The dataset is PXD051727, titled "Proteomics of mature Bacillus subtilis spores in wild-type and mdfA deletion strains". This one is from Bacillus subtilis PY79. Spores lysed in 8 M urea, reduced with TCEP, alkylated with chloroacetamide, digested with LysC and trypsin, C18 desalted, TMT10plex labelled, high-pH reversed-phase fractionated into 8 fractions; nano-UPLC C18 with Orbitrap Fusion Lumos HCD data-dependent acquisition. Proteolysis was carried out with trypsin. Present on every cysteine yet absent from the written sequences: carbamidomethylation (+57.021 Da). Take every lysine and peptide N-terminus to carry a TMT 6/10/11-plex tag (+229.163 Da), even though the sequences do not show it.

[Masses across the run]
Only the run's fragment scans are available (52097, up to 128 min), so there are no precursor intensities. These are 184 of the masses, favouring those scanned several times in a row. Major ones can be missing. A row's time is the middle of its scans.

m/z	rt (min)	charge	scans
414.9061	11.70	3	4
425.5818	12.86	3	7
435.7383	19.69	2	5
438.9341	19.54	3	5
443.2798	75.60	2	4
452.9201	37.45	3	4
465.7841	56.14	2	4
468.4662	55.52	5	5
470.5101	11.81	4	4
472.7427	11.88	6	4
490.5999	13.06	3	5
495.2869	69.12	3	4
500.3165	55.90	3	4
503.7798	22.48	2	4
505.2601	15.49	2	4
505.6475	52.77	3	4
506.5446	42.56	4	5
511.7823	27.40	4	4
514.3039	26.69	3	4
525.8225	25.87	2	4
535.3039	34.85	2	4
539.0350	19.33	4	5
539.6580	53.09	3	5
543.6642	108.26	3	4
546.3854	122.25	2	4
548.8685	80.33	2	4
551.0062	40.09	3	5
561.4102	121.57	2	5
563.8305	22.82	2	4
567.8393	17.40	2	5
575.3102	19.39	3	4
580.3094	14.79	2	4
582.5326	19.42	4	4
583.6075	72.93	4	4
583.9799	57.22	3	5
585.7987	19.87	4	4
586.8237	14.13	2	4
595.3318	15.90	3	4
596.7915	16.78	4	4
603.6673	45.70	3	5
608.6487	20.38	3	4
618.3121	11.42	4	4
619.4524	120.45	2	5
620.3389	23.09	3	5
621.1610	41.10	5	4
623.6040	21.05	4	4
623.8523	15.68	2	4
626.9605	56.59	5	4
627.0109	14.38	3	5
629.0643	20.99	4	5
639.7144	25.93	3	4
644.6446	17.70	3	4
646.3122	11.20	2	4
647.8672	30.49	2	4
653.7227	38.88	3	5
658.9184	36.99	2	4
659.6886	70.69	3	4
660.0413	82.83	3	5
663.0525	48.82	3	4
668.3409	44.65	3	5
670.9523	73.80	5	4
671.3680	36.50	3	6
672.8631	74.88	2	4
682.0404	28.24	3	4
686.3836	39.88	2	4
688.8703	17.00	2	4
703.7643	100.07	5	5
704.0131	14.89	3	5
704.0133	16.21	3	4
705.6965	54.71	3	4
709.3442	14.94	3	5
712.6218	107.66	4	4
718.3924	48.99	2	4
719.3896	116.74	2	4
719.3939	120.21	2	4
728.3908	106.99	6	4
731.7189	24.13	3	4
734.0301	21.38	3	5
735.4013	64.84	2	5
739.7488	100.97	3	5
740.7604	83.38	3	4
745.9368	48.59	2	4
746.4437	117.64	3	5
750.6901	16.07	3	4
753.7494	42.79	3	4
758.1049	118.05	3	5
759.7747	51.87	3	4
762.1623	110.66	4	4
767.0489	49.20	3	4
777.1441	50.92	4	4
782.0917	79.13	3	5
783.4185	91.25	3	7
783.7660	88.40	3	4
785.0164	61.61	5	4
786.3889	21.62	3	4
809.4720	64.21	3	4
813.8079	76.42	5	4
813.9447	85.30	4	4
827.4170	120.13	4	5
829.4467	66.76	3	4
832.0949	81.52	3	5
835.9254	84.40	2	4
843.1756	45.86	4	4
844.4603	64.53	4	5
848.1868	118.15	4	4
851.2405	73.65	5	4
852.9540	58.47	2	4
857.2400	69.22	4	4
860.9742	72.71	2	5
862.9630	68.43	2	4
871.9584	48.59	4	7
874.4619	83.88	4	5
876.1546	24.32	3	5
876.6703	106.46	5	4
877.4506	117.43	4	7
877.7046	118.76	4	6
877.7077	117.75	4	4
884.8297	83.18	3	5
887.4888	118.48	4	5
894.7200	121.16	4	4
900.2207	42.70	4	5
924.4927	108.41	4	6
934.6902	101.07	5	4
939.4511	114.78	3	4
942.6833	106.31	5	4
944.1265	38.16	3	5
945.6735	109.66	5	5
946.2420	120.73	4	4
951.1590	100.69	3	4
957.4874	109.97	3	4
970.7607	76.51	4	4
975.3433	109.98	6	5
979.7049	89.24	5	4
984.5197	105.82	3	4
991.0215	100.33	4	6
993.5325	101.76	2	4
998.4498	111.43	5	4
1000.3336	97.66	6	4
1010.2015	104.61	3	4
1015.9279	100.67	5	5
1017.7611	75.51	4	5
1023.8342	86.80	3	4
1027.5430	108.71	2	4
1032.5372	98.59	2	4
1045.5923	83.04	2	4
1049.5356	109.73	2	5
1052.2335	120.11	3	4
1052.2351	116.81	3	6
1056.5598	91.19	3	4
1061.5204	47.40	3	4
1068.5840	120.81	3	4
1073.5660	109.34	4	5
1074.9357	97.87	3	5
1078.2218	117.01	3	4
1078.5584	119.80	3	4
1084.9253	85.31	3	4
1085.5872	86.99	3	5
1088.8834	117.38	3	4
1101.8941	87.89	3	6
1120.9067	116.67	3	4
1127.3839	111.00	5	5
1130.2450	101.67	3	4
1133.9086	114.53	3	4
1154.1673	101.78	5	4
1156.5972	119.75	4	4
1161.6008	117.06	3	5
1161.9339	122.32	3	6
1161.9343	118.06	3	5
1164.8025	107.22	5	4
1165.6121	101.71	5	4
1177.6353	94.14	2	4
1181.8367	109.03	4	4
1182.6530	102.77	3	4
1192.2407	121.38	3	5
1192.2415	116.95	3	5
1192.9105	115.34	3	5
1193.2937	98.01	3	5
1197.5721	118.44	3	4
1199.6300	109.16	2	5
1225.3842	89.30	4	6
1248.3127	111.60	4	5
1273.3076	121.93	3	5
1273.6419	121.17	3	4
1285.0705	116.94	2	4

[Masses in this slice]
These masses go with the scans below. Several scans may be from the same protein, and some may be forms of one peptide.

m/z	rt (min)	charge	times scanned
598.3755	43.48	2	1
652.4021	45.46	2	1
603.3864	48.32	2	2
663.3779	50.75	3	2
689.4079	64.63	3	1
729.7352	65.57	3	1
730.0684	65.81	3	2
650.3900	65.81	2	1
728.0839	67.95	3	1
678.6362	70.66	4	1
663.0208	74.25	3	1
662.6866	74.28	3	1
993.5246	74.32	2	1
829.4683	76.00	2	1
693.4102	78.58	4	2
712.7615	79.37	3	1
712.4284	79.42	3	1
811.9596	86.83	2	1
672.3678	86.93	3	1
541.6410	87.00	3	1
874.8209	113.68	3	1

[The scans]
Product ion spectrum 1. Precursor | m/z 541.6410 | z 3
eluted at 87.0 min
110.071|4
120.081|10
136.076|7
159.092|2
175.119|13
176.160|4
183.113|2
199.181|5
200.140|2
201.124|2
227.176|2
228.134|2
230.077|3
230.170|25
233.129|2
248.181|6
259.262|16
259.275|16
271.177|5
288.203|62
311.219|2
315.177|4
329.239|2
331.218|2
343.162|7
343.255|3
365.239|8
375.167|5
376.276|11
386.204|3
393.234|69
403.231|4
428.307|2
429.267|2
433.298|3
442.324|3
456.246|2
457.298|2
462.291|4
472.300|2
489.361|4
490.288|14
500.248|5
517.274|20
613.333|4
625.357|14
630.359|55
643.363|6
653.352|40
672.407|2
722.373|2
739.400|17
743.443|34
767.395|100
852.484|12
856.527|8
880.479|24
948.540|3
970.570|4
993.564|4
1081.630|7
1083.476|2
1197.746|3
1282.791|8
Fragment annotation: 175.12 = y1 +R; 288.20 = y2 +L; 403.23 = y3 +D; 517.27 = y4 +N; 630.36 = y5 +I; 743.44 = y6 +L; 856.53 = y7 +L; 970.57 = y8 +N; 393.23 = b1 +Y; 490.29 = b2 +P; 653.35 = b3 +Y; 767.40 = b4 +N; 880.48 = b5 +L; 993.56 = b6 +L; 271.18 = y2-NH3; 386.20 = y3-NH3; 500.25 = y4-NH3; 613.33 = y5-NH3; 365.24 = a1; 462.29 = a2; 625.36 = a3; 739.40 = a4; 852.48 = a5; 199.18 = internal LL-CO; 200.14 = internal NL-CO; 227.18 = internal LL; 228.13 = internal NL; 230.08 = internal ND; 343.16 = internal IND; 375.17 = internal PYN; 456.25 = internal LIND; 136.08 = imm(Y); 230.17 = whole tag
Proposed sequence: YPYNLLINDLR
Reliability: 0.99
Protein: Surfactin synthase subunit 1 (srfAA, P27206)

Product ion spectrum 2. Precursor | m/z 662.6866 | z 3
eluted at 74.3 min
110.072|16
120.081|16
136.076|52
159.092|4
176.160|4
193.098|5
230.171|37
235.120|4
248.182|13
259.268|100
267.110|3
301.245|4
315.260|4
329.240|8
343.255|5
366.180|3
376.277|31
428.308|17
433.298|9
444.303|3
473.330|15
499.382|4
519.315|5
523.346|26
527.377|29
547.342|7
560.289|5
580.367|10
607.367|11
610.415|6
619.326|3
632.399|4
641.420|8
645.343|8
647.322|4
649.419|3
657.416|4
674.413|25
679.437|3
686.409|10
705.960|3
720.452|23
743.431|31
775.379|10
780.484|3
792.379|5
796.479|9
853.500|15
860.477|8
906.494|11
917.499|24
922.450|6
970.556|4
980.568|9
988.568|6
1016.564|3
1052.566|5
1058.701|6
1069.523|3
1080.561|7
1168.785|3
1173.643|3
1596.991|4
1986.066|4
Fragment annotation: 376.28 = y1 +K; 523.35 = y2 +F; 686.41 = y3 +Y; 743.43 = y4 +G; 906.49 = y5 +Y; 329.24 = b1 +V; 428.31 = b2 +V; 527.38 = b3 +V; 674.41 = b4 +M[Oxidation]; 860.48 = b6 +AD; 917.50 = b7 +G; 1080.56 = b8 +Y; 610.42 = b4-CH4SO; 796.48 = b6-CH4SO; 853.50 = b7-CH4SO; 1016.56 = b8-CH4SO; 301.25 = a1; 499.38 = a3; 1052.57 = a8; 120.08 = imm(F); 136.08 = imm(Y); 230.17 = whole tag
Proposed sequence: VVVM[Oxidation]ADGYYGYFK
Reliability: 0.99
Protein: Iron(3+)-hydroxamate-binding protein FhuD (fhuD, P37580)

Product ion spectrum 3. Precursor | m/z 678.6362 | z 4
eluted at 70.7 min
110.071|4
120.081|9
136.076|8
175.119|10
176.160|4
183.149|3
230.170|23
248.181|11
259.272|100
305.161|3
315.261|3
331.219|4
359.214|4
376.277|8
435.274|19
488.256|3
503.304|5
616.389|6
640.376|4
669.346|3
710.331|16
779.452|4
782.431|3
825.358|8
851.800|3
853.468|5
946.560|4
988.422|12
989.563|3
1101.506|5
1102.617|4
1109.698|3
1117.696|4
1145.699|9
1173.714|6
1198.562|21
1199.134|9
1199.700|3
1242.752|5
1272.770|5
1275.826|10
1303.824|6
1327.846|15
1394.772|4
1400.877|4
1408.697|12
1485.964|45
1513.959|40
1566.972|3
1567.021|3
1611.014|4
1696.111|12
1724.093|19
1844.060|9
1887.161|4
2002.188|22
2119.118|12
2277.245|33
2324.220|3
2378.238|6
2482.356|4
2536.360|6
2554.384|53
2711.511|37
Fragment annotation: 175.12 = y1 +R; 435.27 = y3 +LF; 710.33 = y5 +CD; 825.36 = y6 +D; 988.42 = y7 +Y; 1101.51 = y8 +L; 1198.56 = y9 +P; 1408.70 = y11 +PL; 359.21 = b1 +E; 488.26 = b2 +E; 946.56 = b4 +TK; 1303.82 = b5 +K; 1400.88 = b6 +P; 1513.96 = b7 +L; 1611.01 = b8 +P; 1724.09 = b9 +L; 1887.16 = b10 +Y; 2002.19 = b11 +D; 2277.25 = b13 +CD; 305.16 = y2-NH3; 331.22 = a1; 1275.83 = a5; 1485.96 = a7; 1696.11 = a9; 2711.51 = precursor; 120.08 = imm(F); 136.08 = imm(Y); 230.17 = whole tag
Proposed sequence: EETKKPLPLYDCDLFR
Reliability: 0.90
Protein: Surfactin synthase subunit 1 (srfAA, P27206)

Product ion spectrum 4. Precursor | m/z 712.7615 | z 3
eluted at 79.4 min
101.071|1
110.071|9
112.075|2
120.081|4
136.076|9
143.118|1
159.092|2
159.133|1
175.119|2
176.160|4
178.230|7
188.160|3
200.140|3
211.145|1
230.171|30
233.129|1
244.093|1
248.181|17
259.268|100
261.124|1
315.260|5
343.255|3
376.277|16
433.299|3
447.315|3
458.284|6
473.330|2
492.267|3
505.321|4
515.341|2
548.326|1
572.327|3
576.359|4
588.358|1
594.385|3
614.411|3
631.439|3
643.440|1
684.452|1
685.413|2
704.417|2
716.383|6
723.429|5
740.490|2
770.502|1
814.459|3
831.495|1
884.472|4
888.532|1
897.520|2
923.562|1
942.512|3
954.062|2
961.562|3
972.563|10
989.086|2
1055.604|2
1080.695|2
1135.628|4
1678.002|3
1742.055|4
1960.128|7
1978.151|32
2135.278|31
Fragment annotation: 376.28 = y1 +K; 447.32 = y2 +A; 594.39 = y3 +F; 723.43 = y4 +E; 1080.70 = y5 +K; 1678.00 = y10; 343.26 = b1 +L; 458.28 = b2 +D; 572.33 = b3 +N; 685.41 = b4 +I; 814.46 = b5 +E; 942.51 = b6 +Q; 1055.60 = b7 +L; 315.26 = a1; 2135.28 = precursor; 101.07 = imm(Q); 120.08 = imm(F); 230.17 = whole tag
Proposed sequence: LDNIEQLKEFAK isolated at M+1
Reliability: 0.99
Protein: Iron(3+)-hydroxamate-binding protein FhuD (fhuD, P37580)

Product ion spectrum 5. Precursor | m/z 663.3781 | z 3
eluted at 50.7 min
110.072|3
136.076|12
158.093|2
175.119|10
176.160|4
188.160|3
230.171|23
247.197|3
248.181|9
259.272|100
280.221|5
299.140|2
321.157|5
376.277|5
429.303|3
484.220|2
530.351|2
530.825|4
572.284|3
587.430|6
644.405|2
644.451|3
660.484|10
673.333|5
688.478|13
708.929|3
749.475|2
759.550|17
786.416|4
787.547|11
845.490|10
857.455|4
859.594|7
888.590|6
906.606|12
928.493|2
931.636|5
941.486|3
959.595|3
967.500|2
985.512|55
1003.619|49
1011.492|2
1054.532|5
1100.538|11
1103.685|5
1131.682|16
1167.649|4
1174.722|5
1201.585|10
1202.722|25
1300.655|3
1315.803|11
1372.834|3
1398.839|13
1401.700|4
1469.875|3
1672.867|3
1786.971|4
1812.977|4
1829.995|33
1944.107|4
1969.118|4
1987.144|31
Fragment annotation: 175.12 = y1 +R; 572.28 = y4 +AYY; 673.33 = y5 +T; 786.42 = y6 +L; 857.46 = y7 +A; 928.49 = y8 +A; 985.51 = y9 +G; 1100.54 = y10 +N[Deamidated]; 1201.59 = y11 +T; 1300.66 = y12 +V; 1401.70 = y13 +T; 587.43 = b1 +K; 688.48 = b2 +T; 787.55 = b3 +V; 888.59 = b4 +T; 1003.62 = b5 +N[Deamidated]; 530.83 = b6++ +G; 1131.68 = b7 +A; 1202.72 = b8 +A; 1315.80 = b9 +L; 708.93 = b10++ +T; 158.09 = y1-NH3; 321.16 = y2-NH3; 484.22 = y3-NH3; 967.50 = y9-H2O; 1398.84 = b10-H2O; 1469.88 = b11-H2O; 660.48 = a2; 759.55 = a3; 1103.69 = a7; 1174.72 = a8; 136.08 = imm(Y); 230.17 = whole tag
Proposed sequence: KTVTN[Deamidated]GAALTAYYR
Reliability: 0.99
Protein: Surfactin synthase subunit 1 (srfAA, P27206)

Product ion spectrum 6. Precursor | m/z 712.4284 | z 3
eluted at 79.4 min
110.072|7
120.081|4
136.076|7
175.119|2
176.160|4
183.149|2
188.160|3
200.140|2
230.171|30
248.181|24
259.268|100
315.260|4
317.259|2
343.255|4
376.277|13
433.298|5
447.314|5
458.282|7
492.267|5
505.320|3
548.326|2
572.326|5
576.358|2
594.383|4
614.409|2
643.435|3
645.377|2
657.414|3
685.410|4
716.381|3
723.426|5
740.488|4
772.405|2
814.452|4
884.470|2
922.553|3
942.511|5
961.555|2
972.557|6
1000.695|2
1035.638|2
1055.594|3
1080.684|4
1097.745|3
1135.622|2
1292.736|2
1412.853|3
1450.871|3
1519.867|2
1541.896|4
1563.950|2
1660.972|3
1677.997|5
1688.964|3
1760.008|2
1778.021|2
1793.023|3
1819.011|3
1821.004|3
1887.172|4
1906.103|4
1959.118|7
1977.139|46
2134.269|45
Fragment annotation: 376.28 = y1 +K; 447.31 = y2 +A; 594.38 = y3 +F; 723.43 = y4 +E; 1080.68 = y5 +K; 1450.87 = y8 +EQL; 1563.95 = y9 +I; 1678.00 = y10 +N; 1793.02 = y11 +D; 343.26 = b1 +L; 458.28 = b2 +D; 572.33 = b3 +N; 685.41 = b4 +I; 814.45 = b5 +E; 942.51 = b6 +Q; 1055.59 = b7 +L; 1412.85 = b8 +K; 1541.90 = b9 +E; 1688.96 = b10 +F; 1760.01 = b11 +A; 1660.97 = y10-NH3; 315.26 = a1; 657.41 = a4; 120.08 = imm(F); 230.17 = whole tag
Proposed sequence: LDNIEQLKEFAK
Reliability: 0.99
Protein: Iron(3+)-hydroxamate-binding protein FhuD (fhuD, P37580)

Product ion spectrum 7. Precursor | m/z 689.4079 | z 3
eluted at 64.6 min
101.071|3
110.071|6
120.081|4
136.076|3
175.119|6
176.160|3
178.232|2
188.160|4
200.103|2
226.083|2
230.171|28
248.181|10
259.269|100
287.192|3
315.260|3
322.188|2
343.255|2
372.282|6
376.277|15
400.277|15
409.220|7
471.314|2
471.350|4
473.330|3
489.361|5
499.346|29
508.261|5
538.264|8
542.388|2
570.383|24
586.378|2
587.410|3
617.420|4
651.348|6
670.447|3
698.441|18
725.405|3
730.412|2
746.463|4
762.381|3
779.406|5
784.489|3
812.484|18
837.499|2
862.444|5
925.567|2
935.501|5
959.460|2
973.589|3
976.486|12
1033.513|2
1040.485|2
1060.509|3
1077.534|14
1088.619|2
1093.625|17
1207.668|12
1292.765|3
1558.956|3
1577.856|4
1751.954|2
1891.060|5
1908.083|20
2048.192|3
Fragment annotation: 376.28 = y1 +K; 489.36 = y2 +L; 617.42 = y3 +Q; 746.46 = y4 +E; 973.59 = y6 +NI; 1088.62 = y7 +D; 1558.96 = y9 +KL; 837.50 = y10++ +D; 508.26 = b2 +YD; 1093.63 = b5 +KLD; 1207.67 = b6 +N; 725.41 = b8++ +IE; 1577.86 = b9 +Q; 471.35 = y2-H2O; 101.07 = imm(Q); 136.08 = imm(Y); 230.17 = whole tag
Proposed sequence: YDKLDNIEQLK
Reliability: 0.99
Protein: Iron(3+)-hydroxamate-binding protein FhuD (fhuD, P37580)
Looks chimeric with: GIVAQNLTNM[Oxidation]QIESFR (3+, m/z 689.37): 175.12 = y1; 322.19 = y2; 400.28 = b2; 409.22 = y3; 499.35 = b3; 538.26 = y4; 570.38 = b4; 651.35 = y5; 698.44 = b5; 779.41 = y6; 812.48 = b6; 925.57 = b7; 1040.49 = y8

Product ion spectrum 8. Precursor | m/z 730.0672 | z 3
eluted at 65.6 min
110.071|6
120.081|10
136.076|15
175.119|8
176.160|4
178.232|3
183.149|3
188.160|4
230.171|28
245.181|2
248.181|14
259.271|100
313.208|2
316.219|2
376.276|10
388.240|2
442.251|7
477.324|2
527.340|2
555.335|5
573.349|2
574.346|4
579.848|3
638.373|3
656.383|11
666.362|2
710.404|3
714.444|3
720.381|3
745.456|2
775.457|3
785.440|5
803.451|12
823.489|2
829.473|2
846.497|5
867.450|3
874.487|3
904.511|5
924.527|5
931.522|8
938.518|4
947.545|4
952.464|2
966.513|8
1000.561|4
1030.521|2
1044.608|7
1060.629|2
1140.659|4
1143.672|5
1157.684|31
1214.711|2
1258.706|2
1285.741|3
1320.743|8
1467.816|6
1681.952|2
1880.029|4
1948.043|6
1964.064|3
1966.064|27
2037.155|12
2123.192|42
Fragment annotation: 175.12 = y1 +R; 846.50 = y5; 947.55 = y6 +T; 1060.63 = y7 +L; 1157.68 = y8 +P; 1320.74 = y9 +Y; 1467.82 = y10 +F; 1681.95 = y12 +IT; 720.38 = b4; 867.45 = b5 +F; 1030.52 = b6 +Y; 714.44 = y4-NH3; 829.47 = y5-NH3; 1140.66 = y8-NH3; 442.25 = b2-CH4SO; 555.34 = b3-CH4SO; 656.38 = b4-CH4SO; 803.45 = b5-CH4SO; 966.51 = b6-CH4SO; 120.08 = imm(F); 136.08 = imm(Y); 230.17 = whole tag
Proposed sequence: M[Oxidation]EITFYPLTDAQKR isolated at M+1
Reliability: 0.99
Protein: Surfactin synthase subunit 1 (srfAA, P27206)

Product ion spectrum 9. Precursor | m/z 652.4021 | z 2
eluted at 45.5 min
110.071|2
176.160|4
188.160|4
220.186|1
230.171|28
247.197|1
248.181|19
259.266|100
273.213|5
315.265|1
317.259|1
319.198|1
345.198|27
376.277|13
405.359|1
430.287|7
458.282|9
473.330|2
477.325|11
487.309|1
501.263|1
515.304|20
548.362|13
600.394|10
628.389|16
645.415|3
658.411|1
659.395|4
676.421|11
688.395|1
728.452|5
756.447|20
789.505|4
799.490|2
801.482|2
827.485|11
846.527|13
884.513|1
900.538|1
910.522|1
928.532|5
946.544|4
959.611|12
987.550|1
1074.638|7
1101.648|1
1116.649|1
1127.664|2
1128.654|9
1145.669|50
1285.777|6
Fragment annotation: 376.28 = y1 +K; 477.33 = y2 +T; 548.36 = y3 +A; 676.42 = y4 +Q; 789.51 = y5 +L; 846.53 = y6 +G; 959.61 = y7 +L; 345.20 = b1 +D; 458.28 = b2 +L; 515.30 = b3 +G; 628.39 = b4 +L; 756.45 = b5 +Q; 827.49 = b6 +A; 928.53 = b7 +T; 658.41 = y4-H2O; 659.40 = y4-NH3; 910.52 = b7-H2O; 430.29 = a2; 487.31 = a3; 600.39 = a4; 728.45 = a5; 799.49 = a6; 900.54 = a7; 230.17 = whole tag
Proposed sequence: DLGLQATK
Reliability: 0.99
Protein: Iron(3+)-hydroxamate-binding protein FhuD (fhuD, P37580)

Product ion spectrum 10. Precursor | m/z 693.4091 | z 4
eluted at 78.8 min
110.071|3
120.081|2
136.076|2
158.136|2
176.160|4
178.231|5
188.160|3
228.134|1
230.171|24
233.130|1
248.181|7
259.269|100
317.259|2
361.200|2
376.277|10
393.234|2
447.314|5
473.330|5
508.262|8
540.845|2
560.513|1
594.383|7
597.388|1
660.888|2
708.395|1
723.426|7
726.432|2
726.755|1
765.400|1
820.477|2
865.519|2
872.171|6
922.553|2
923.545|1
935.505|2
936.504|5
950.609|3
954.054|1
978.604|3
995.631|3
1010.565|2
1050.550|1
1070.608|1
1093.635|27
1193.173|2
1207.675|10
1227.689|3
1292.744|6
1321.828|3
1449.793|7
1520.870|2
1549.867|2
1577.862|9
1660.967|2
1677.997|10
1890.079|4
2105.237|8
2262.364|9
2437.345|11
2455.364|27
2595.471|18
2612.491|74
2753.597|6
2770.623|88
Against scan 6, this peptide measures about 635.34 Da heavier. The peaks in common include scan 6's y1, y2, y3, y4 and y10. Moved by the same mass: that scan's b1 to 978.60 (b4 here), b2 to 1093.64 (b5 here), b3 to 1207.68 (b6 here), b5 to 1449.79 (b8 here), b6 to 1577.86 (b9 here).
Fragment annotation: 376.28 = y1 +K; 447.31 = y2 +A; 594.38 = y3 +F; 723.43 = y4 +E; 540.85 = y5++ +K; 597.39 = y6++ +L; 1321.83 = y7 +Q; 1678.00 = y10 +NIE; 393.23 = b1 +Y; 508.26 = b2 +D; 865.52 = b3 +K; 978.60 = b4 +L; 1093.64 = b5 +D; 1207.68 = b6 +N; 660.89 = b7++ +I; 1449.79 = b8 +E; 1577.86 = b9 +Q; 1660.97 = y10-NH3; 950.61 = a4; 1549.87 = a9; 2770.62 = precursor; 120.08 = imm(F); 136.08 = imm(Y); 230.17 = whole tag
Proposed sequence: YDKLDNIEQLKEFAK
Reliability: 0.99
Protein: Iron(3+)-hydroxamate-binding protein FhuD (fhuD, P37580)

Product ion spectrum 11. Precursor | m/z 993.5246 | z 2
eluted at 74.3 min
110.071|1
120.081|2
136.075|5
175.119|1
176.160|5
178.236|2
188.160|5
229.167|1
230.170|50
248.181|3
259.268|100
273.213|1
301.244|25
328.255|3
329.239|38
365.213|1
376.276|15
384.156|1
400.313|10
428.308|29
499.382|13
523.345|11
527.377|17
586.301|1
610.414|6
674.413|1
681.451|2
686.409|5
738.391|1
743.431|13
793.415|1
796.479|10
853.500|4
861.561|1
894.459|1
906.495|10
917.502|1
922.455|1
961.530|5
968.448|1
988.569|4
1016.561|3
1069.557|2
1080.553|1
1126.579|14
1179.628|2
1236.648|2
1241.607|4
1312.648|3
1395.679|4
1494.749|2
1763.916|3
The same neutral mass as scan 2, at another charge and at about the same time. Recurring here: that scan's b4, b7, b8, y1, y2, y3, y4 and y5.
Fragment annotation: 376.28 = y1 +K; 523.35 = y2 +F; 686.41 = y3 +Y; 743.43 = y4 +G; 906.50 = y5 +Y; 1069.56 = y6 +Y; 1126.58 = y7 +G; 1241.61 = y8 +D; 1312.65 = y9 +A; 329.24 = b1 +V; 428.31 = b2 +V; 527.38 = b3 +V; 674.41 = b4 +M[Oxidation]; 917.50 = b7 +ADG; 1080.55 = b8 +Y; 1395.68 = y10-CH4SO; 1494.75 = y11-CH4SO; 610.41 = b4-CH4SO; 681.45 = b5-CH4SO; 796.48 = b6-CH4SO; 853.50 = b7-CH4SO; 1016.56 = b8-CH4SO; 1179.63 = b9-CH4SO; 1236.65 = b10-CH4SO; 301.24 = a1; 400.31 = a2; 499.38 = a3; 961.53 = precursor-CH4SO++; 384.16 = internal GYY; 120.08 = imm(F); 136.08 = imm(Y); 230.17 = whole tag
Proposed sequence: VVVM[Oxidation]ADGYYGYFK
Reliability: 0.99
Protein: Iron(3+)-hydroxamate-binding protein FhuD (fhuD, P37580)

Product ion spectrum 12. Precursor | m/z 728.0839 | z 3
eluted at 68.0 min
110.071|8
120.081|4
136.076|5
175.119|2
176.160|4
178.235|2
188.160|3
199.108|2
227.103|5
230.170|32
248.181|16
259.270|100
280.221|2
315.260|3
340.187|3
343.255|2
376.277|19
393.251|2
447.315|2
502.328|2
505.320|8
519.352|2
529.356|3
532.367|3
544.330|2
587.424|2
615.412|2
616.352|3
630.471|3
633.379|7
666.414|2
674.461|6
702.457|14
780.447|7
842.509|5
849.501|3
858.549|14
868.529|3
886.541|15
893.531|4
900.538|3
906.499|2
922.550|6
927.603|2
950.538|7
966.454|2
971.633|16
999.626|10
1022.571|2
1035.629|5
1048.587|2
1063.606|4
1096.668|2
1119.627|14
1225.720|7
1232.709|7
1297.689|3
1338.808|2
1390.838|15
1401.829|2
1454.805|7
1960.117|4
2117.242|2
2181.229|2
Fragment annotation: 376.28 = y1 +K; 505.32 = y2 +E; 633.38 = y3 +Q; 780.45 = y4 +F; 893.53 = y5 +L; 1022.57 = y6 +E; 1119.63 = y7 +P; 1232.71 = y8 +I; 587.42 = b1 +K; 702.46 = b2 +D; 950.54 = b4 +M[Oxidation]T; 616.35 = y3-NH3; 886.54 = b4-CH4SO; 999.63 = b5-CH4SO; 1225.72 = b7-CH4SO; 1338.81 = b8-CH4SO; 674.46 = a2; 922.55 = a4; 340.19 = internal IPE; 120.08 = imm(F); 230.17 = whole tag
Proposed sequence: KDM[Oxidation]TIPELFQEK
Reliability: 0.99
Protein: Surfactin synthase subunit 1 (srfAA, P27206)

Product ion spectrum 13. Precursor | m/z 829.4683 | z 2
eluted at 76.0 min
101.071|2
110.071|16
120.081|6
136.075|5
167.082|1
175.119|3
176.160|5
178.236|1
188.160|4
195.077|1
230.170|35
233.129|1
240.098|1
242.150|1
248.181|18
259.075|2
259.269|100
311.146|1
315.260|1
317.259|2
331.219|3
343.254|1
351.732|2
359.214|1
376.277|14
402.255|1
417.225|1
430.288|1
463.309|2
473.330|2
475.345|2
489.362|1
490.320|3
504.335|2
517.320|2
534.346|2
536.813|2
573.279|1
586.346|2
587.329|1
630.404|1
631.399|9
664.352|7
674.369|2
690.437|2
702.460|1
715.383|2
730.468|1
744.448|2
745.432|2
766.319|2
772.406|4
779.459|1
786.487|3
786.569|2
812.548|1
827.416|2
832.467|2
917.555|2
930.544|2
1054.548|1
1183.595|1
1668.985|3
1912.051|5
Fragment annotation: 376.28 = y1 +K; 475.35 = y2 +V; 331.22 = b1 +T; 664.35 = b4 +FAD; 827.42 = b5 +Y; 1054.55 = b7 +LN; 1183.60 = b8 +E; 120.08 = imm(F); 136.08 = imm(Y); 230.17 = whole tag
Proposed sequence: TFADYLNEVK
Reliability: 0.75
Competing matches: another sequence or form [0.25]
Protein: Surfactin synthase subunit 1 (srfAA, P27206), if the peptide is right

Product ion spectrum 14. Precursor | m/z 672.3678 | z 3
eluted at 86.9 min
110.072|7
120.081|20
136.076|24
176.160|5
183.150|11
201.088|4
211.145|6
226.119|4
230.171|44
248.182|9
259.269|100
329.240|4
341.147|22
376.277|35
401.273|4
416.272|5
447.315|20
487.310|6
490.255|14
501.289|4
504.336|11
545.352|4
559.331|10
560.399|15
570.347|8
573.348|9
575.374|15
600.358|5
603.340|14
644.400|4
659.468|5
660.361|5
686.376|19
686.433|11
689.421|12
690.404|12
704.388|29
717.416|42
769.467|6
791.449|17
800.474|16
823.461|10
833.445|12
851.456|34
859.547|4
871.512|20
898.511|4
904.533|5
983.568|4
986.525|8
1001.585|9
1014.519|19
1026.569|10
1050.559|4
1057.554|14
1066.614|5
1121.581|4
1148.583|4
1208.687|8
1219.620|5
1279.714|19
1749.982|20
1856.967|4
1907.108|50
Fragment annotation: 376.28 = y1 +K; 504.34 = y2 +Q; 575.37 = y3 +A; 690.40 = y4 +D; 791.45 = y5 +T; 904.53 = y6 +L; 1001.59 = y7 +P; 490.26 = b2 +ME; 603.34 = b3 +I; 704.39 = b4 +T; 851.46 = b5 +F; 1014.52 = b6 +Y; 487.31 = y2-NH3; 983.57 = y7-H2O; 686.38 = b4-H2O; 833.45 = b5-H2O; 823.46 = a5; 986.53 = a6; 120.08 = imm(F); 136.08 = imm(Y); 230.17 = whole tag
Proposed sequence: MEITFYPLTDAQK
Reliability: 0.99
Protein: Surfactin synthase subunit 1 (srfAA, P27206)

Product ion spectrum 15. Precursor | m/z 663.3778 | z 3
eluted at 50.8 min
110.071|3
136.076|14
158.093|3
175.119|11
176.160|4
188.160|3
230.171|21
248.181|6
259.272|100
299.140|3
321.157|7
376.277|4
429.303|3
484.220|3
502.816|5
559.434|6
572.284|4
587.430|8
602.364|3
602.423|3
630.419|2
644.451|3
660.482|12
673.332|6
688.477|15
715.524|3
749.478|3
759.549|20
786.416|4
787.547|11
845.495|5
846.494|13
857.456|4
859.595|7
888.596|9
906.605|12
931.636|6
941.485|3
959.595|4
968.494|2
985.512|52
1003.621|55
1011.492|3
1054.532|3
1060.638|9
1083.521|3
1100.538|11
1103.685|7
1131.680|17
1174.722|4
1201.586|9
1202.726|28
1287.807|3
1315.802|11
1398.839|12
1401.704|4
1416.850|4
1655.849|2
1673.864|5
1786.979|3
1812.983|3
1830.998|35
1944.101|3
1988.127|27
Same precursor as scan 5 and at about the same time. The peaks in common include scan 5's y4, y5, y6, y7, y9, y10, y11 and y13.
Fragment annotation: 175.12 = y1 +R; 572.28 = y4 +AYY; 673.33 = y5 +T; 786.42 = y6 +L; 857.46 = y7 +A; 985.51 = y9 +GA; 1100.54 = y10 +N[Deamidated]; 1201.59 = y11 +T; 1401.70 = y13 +TV; 587.43 = b1 +K; 688.48 = b2 +T; 787.55 = b3 +V; 888.60 = b4 +T; 1003.62 = b5 +N[Deamidated]; 1060.64 = b6 +G; 1131.68 = b7 +A; 1202.73 = b8 +A; 1315.80 = b9 +L; 1416.85 = b10 +T; 158.09 = y1-NH3; 321.16 = y2-NH3; 484.22 = y3-NH3; 968.49 = y9-NH3; 1083.52 = y10-NH3; 1398.84 = b10-H2O; 559.43 = a1; 660.48 = a2; 759.55 = a3; 1103.69 = a7; 1174.72 = a8; 1287.81 = a9; 1988.13 = precursor; 136.08 = imm(Y); 230.17 = whole tag
Proposed sequence: KTVTN[Deamidated]GAALTAYYR
Reliability: 0.99
Protein: Surfactin synthase subunit 1 (srfAA, P27206)

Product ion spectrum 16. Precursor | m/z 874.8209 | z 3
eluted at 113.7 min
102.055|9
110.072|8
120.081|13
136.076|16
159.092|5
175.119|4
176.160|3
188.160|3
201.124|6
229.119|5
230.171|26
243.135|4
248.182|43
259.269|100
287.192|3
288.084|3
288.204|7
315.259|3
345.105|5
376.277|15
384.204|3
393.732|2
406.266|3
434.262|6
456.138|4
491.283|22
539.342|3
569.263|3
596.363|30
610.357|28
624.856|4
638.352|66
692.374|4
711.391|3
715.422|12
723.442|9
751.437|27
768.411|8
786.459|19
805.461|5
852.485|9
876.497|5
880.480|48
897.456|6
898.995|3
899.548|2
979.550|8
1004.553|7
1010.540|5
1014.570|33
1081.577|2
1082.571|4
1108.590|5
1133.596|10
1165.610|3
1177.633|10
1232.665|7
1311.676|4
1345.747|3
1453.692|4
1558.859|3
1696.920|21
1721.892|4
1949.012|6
Fragment annotation: 175.12 = y1 +R; 288.20 = y2 +I; 692.37 = y5 +QEF; 805.46 = y6 +I; 876.50 = y7 +A; 1004.55 = y8 +Q; 1133.60 = y9 +E; 1232.67 = y10 +V; 1345.75 = y11 +L; 715.42 = b5; 786.46 = b6 +A; 899.55 = b7 +I; 1014.57 = b8 +D; 1177.63 = b9 +Y; 315.26 = a1; 102.06 = imm(E); 120.08 = imm(F); 136.08 = imm(Y); 230.17 = whole tag
Proposed sequence: LVSADAIDYVLVEQAIQEFIR isolated at M+1
Reliability: 0.99
Protein: Surfactin synthase subunit 1 (srfAA, P27206)

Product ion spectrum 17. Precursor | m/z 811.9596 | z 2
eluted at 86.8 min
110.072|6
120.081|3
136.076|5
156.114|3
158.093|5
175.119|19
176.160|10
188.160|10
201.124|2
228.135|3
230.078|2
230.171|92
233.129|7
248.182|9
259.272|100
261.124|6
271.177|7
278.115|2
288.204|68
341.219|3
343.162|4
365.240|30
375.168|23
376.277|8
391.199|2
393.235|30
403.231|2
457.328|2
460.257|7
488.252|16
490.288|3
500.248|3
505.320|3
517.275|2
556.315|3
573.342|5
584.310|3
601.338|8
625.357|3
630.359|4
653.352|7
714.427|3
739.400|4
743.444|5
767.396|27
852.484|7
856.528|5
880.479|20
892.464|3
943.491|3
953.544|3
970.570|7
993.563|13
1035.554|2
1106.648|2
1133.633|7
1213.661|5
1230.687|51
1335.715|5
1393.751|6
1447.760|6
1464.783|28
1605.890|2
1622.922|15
The same neutral mass as scan 1, at another charge and at about the same time. Recurring here: scan 1's y1, y2, y3, y4, y5, y6, y7 and y8.
Fragment annotation: 175.12 = y1 +R; 288.20 = y2 +L; 403.23 = y3 +D; 517.28 = y4 +N; 630.36 = y5 +I; 743.44 = y6 +L; 856.53 = y7 +L; 970.57 = y8 +N; 1133.63 = y9 +Y; 1230.69 = y10 +P; 393.24 = b1 +Y; 490.29 = b2 +P; 653.35 = b3 +Y; 767.40 = b4 +N; 880.48 = b5 +L; 993.56 = b6 +L; 1106.65 = b7 +I; 1335.72 = b9 +ND; 158.09 = y1-NH3; 271.18 = y2-NH3; 500.25 = y4-NH3; 953.54 = y8-NH3; 1213.66 = y10-NH3; 365.24 = a1; 625.36 = a3; 739.40 = a4; 852.48 = a5; 1622.92 = precursor; 228.14 = internal NL; 230.08 = internal ND; 233.13 = internal PY-CO; 261.12 = internal PY; 278.12 = internal YN; 341.22 = internal NLL; 343.16 = internal IND; 375.17 = internal PYN; 391.20 = internal YNL; 488.25 = internal PYNL; 601.34 = internal PYNLL; 136.08 = imm(Y); 230.17 = whole tag
Proposed sequence: YPYNLLINDLR
Reliability: 0.99
Protein: Surfactin synthase subunit 1 (srfAA, P27206)

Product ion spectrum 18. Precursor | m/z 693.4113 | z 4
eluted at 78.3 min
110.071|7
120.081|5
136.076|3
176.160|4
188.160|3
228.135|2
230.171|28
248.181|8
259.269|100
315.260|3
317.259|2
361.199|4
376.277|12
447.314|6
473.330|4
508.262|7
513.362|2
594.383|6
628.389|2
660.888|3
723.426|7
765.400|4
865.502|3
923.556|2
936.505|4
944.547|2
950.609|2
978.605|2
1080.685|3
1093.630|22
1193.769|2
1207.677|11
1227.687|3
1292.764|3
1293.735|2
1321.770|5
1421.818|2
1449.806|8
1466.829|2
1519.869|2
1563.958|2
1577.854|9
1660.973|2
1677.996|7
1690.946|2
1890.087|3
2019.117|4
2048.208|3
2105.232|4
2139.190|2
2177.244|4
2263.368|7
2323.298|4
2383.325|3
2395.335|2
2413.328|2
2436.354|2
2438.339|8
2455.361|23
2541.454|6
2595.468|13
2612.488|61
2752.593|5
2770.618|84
Same precursor as scan 10. Recurring here: that scan's b7++, b8, b9, y1, y2, y3, y4 and y10.
Fragment annotation: 376.28 = y1 +K; 447.31 = y2 +A; 594.38 = y3 +F; 723.43 = y4 +E; 1080.69 = y5 +K; 1193.77 = y6 +L; 1563.96 = y9 +IEQ; 1678.00 = y10 +N; 2263.37 = y13 +KLD; 508.26 = b2 +YD; 978.61 = b4 +KL; 1093.63 = b5 +D; 1207.68 = b6 +N; 660.89 = b7++ +I; 1449.81 = b8 +E; 1577.85 = b9 +Q; 1690.95 = b10 +L; 2048.21 = b11 +K; 2177.24 = b12 +E; 2395.34 = b14 +FA; 1660.97 = y10-NH3; 944.55 = y12-H2O++; 950.61 = a4; 2770.62 = precursor; 120.08 = imm(F); 136.08 = imm(Y); 230.17 = whole tag
Proposed sequence: YDKLDNIEQLKEFAK
Reliability: 0.99
Protein: Iron(3+)-hydroxamate-binding protein FhuD (fhuD, P37580)

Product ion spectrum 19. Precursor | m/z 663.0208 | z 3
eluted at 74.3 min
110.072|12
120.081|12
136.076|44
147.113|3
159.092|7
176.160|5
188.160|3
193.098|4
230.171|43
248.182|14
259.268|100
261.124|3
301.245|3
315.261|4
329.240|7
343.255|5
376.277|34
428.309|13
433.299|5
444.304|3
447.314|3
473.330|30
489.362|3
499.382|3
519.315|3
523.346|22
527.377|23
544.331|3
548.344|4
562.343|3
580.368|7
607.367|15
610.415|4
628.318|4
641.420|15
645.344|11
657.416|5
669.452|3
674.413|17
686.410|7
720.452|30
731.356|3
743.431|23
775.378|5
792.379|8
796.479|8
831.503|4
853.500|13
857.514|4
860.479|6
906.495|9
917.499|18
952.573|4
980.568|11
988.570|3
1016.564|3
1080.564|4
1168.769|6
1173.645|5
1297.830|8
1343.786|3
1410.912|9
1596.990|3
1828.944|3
Fragment annotation: 376.28 = y1 +K; 523.35 = y2 +F; 686.41 = y3 +Y; 743.43 = y4 +G; 906.50 = y5 +Y; 329.24 = b1 +V; 428.31 = b2 +V; 527.38 = b3 +V; 674.41 = b4 +M[Oxidation]; 860.48 = b6 +AD; 917.50 = b7 +G; 1080.56 = b8 +Y; 610.42 = b4-CH4SO; 796.48 = b6-CH4SO; 853.50 = b7-CH4SO; 1016.56 = b8-CH4SO; 301.25 = a1; 499.38 = a3; 120.08 = imm(F); 136.08 = imm(Y); 230.17 = whole tag
Proposed sequence: VVVM[Oxidation]ADGYYGYFK isolated at M+1
Reliability: 0.99
Protein: Iron(3+)-hydroxamate-binding protein FhuD (fhuD, P37580)

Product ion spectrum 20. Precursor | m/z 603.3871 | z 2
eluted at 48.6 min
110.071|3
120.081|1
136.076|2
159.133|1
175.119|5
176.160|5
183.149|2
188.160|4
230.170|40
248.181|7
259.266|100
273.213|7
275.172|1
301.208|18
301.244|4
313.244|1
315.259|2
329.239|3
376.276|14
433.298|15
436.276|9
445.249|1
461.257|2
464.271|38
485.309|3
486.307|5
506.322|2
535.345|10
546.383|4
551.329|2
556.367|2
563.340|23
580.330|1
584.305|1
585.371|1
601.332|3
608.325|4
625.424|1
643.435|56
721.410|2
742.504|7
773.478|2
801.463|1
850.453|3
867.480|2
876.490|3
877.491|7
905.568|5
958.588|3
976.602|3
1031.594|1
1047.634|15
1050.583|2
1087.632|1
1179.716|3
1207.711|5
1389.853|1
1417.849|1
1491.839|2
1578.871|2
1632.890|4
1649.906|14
Fragment annotation: 376.28 = y1 +K; 433.30 = y2 +G; 546.38 = y3 +I; 643.44 = y4 +P; 742.50 = y5 +V; 905.57 = y6 +Y; 301.21 = b1 +A; 464.27 = b2 +Y; 563.34 = b3 +V; 773.48 = b5 +PI; 625.42 = y4-H2O; 273.21 = a1; 436.28 = a2; 535.35 = a3; 136.08 = imm(Y); 230.17 = whole tag
Proposed sequence: AYVPIGK
Reliability: 0.99
Protein: Surfactin synthase subunit 1 (srfAA, P27206) (or a close relative)
Looks chimeric with: SGSFIEKPLSER (3+, m/z 603.35): 175.12 = y1; 461.26 = b3; 601.33 = y5; 608.33 = b4; 721.41 = b5; 850.45 = b6; 958.59 = y6; 1087.63 = y7; 1207.71 = b7; 1417.85 = b9; 1491.84 = y11

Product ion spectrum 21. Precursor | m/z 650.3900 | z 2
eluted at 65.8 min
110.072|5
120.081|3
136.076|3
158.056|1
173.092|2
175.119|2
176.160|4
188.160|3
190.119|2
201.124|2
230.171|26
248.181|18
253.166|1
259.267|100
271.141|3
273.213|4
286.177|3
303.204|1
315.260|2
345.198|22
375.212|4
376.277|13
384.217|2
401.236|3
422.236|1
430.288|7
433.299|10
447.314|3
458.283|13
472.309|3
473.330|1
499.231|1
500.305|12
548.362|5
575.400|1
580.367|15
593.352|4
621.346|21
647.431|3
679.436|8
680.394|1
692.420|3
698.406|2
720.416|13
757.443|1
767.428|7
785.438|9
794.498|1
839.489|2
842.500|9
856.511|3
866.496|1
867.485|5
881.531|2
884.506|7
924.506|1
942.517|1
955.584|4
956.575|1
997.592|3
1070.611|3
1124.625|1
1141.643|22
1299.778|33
Fragment annotation: 376.28 = y1 +K; 433.30 = y2 +G; 580.37 = y3 +F; 679.44 = y4 +V; 842.50 = y5 +Y; 955.58 = y6 +I; 345.20 = b1 +D; 458.28 = b2 +I; 621.35 = b3 +Y; 720.42 = b4 +V; 867.49 = b5 +F; 924.51 = b6 +G; 430.29 = a2; 593.35 = a3; 692.42 = a4; 839.49 = a5; 1299.78 = precursor; 120.08 = imm(F); 136.08 = imm(Y); 230.17 = whole tag
Proposed sequence: DIYVFGK
Reliability: 0.99
Protein: Iron(3+)-hydroxamate-binding protein FhuD (fhuD, P37580)

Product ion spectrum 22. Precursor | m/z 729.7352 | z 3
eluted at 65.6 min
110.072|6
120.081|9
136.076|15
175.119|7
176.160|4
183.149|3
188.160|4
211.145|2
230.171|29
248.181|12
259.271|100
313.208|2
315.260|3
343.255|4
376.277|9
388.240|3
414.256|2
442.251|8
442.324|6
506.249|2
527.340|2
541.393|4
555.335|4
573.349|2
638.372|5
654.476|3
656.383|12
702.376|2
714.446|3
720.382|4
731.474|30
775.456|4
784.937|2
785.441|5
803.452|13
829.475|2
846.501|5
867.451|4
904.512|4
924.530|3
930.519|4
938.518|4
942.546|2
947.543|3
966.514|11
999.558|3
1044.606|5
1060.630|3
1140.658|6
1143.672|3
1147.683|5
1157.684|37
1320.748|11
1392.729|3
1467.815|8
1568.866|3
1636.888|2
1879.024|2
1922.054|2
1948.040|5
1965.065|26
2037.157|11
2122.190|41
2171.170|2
Fragment annotation: 175.12 = y1 +R; 731.47 = y4 +AQK; 846.50 = y5 +D; 947.54 = y6 +T; 1060.63 = y7 +L; 1157.68 = y8 +P; 1320.75 = y9 +Y; 1467.82 = y10 +F; 1568.87 = y11 +T; 784.94 = y11++; 506.25 = b2 +M[Oxidation]E; 720.38 = b4 +IT; 867.45 = b5 +F; 714.45 = y4-NH3; 829.48 = y5-NH3; 930.52 = y6-NH3; 1140.66 = y8-NH3; 442.25 = b2-CH4SO; 555.34 = b3-CH4SO; 656.38 = b4-CH4SO; 702.38 = b4-H2O; 803.45 = b5-CH4SO; 966.51 = b6-CH4SO; 1392.73 = b10-CH4SO; 120.08 = imm(F); 136.08 = imm(Y); 230.17 = whole tag
Proposed sequence: M[Oxidation]EITFYPLTDAQKR
Reliability: 0.99
Protein: Surfactin synthase subunit 1 (srfAA, P27206)

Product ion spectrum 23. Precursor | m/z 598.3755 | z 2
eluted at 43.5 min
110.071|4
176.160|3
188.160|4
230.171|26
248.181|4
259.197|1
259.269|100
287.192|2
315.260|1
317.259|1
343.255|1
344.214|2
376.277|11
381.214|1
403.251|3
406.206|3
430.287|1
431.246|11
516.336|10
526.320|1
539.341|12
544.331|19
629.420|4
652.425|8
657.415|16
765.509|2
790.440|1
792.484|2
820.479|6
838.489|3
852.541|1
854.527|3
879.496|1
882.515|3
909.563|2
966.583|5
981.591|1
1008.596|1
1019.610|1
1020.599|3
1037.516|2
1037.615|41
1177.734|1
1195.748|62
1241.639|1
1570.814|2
Fragment annotation: 376.28 = y1 +K; 539.34 = y2 +Y; 652.43 = y3 +I; 765.51 = y4 +I; 852.54 = y5 +S; 909.56 = y6 +G; 287.19 = b1 +G; 344.21 = b2 +G; 431.25 = b3 +S; 544.33 = b4 +I; 657.42 = b5 +I; 820.48 = b6 +Y; 526.32 = b4-H2O; 259.20 = a1; 403.25 = a3; 516.34 = a4; 629.42 = a5; 792.48 = a6; 1195.75 = precursor; 230.17 = whole tag
Proposed sequence: GGSIIYK
Reliability: 0.99
Protein: Iron(3+)-hydroxamate-binding protein FhuD (fhuD, P37580)

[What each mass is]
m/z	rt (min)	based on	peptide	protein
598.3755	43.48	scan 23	GGSIIYK	fhuD
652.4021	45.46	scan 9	DLGLQATK	fhuD
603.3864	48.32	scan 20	AYVPIGK	srfAA (or a close relative)
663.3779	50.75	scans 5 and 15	KTVTN[Deamidated]GAALTAYYR	srfAA
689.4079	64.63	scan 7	YDKLDNIEQLK	fhuD
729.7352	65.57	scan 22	M[Oxidation]EITFYPLTDAQKR	srfAA
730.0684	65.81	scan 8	M[Oxidation]EITFYPLTDAQKR isolated at M+1	srfAA
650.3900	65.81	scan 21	DIYVFGK	fhuD
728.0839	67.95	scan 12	KDM[Oxidation]TIPELFQEK	srfAA
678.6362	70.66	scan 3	EETKKPLPLYDCDLFR	srfAA
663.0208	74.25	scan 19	VVVM[Oxidation]ADGYYGYFK isolated at M+1	fhuD
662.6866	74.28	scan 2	VVVM[Oxidation]ADGYYGYFK	fhuD
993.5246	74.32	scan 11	VVVM[Oxidation]ADGYYGYFK	fhuD
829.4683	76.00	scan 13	TFADYLNEVK (uncertain)	srfAA, if the peptide is right
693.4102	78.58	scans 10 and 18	YDKLDNIEQLKEFAK	fhuD
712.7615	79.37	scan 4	LDNIEQLKEFAK isolated at M+1	fhuD
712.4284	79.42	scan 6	LDNIEQLKEFAK	fhuD
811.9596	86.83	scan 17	YPYNLLINDLR	srfAA
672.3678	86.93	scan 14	MEITFYPLTDAQK	srfAA
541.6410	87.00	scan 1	YPYNLLINDLR	srfAA
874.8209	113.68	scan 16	LVSADAIDYVLVEQAIQEFIR isolated at M+1	srfAA

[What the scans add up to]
- Scans 1, 3, 5, 8, 12, 14, 15, 16, 17, 20 and 22: 8 peptides of Surfactin synthase subunit 1 (srfAA, P27206). These scans cover residues 1-14, 36-56, 106-121, 328-338, 459-470, 676-689 and 775-781 of its 3587 residues. 1 of the peptides could also come from a close relative. Scan 13 may belong here too.
- Scans 2, 4, 6, 7, 9, 10, 11, 18, 19, 21 and 23: 7 peptides of Iron(3+)-hydroxamate-binding protein FhuD (fhuD, P37580). These scans cover residues 61-73, 143-157, 201-207 and 212-226 of its 315 residues.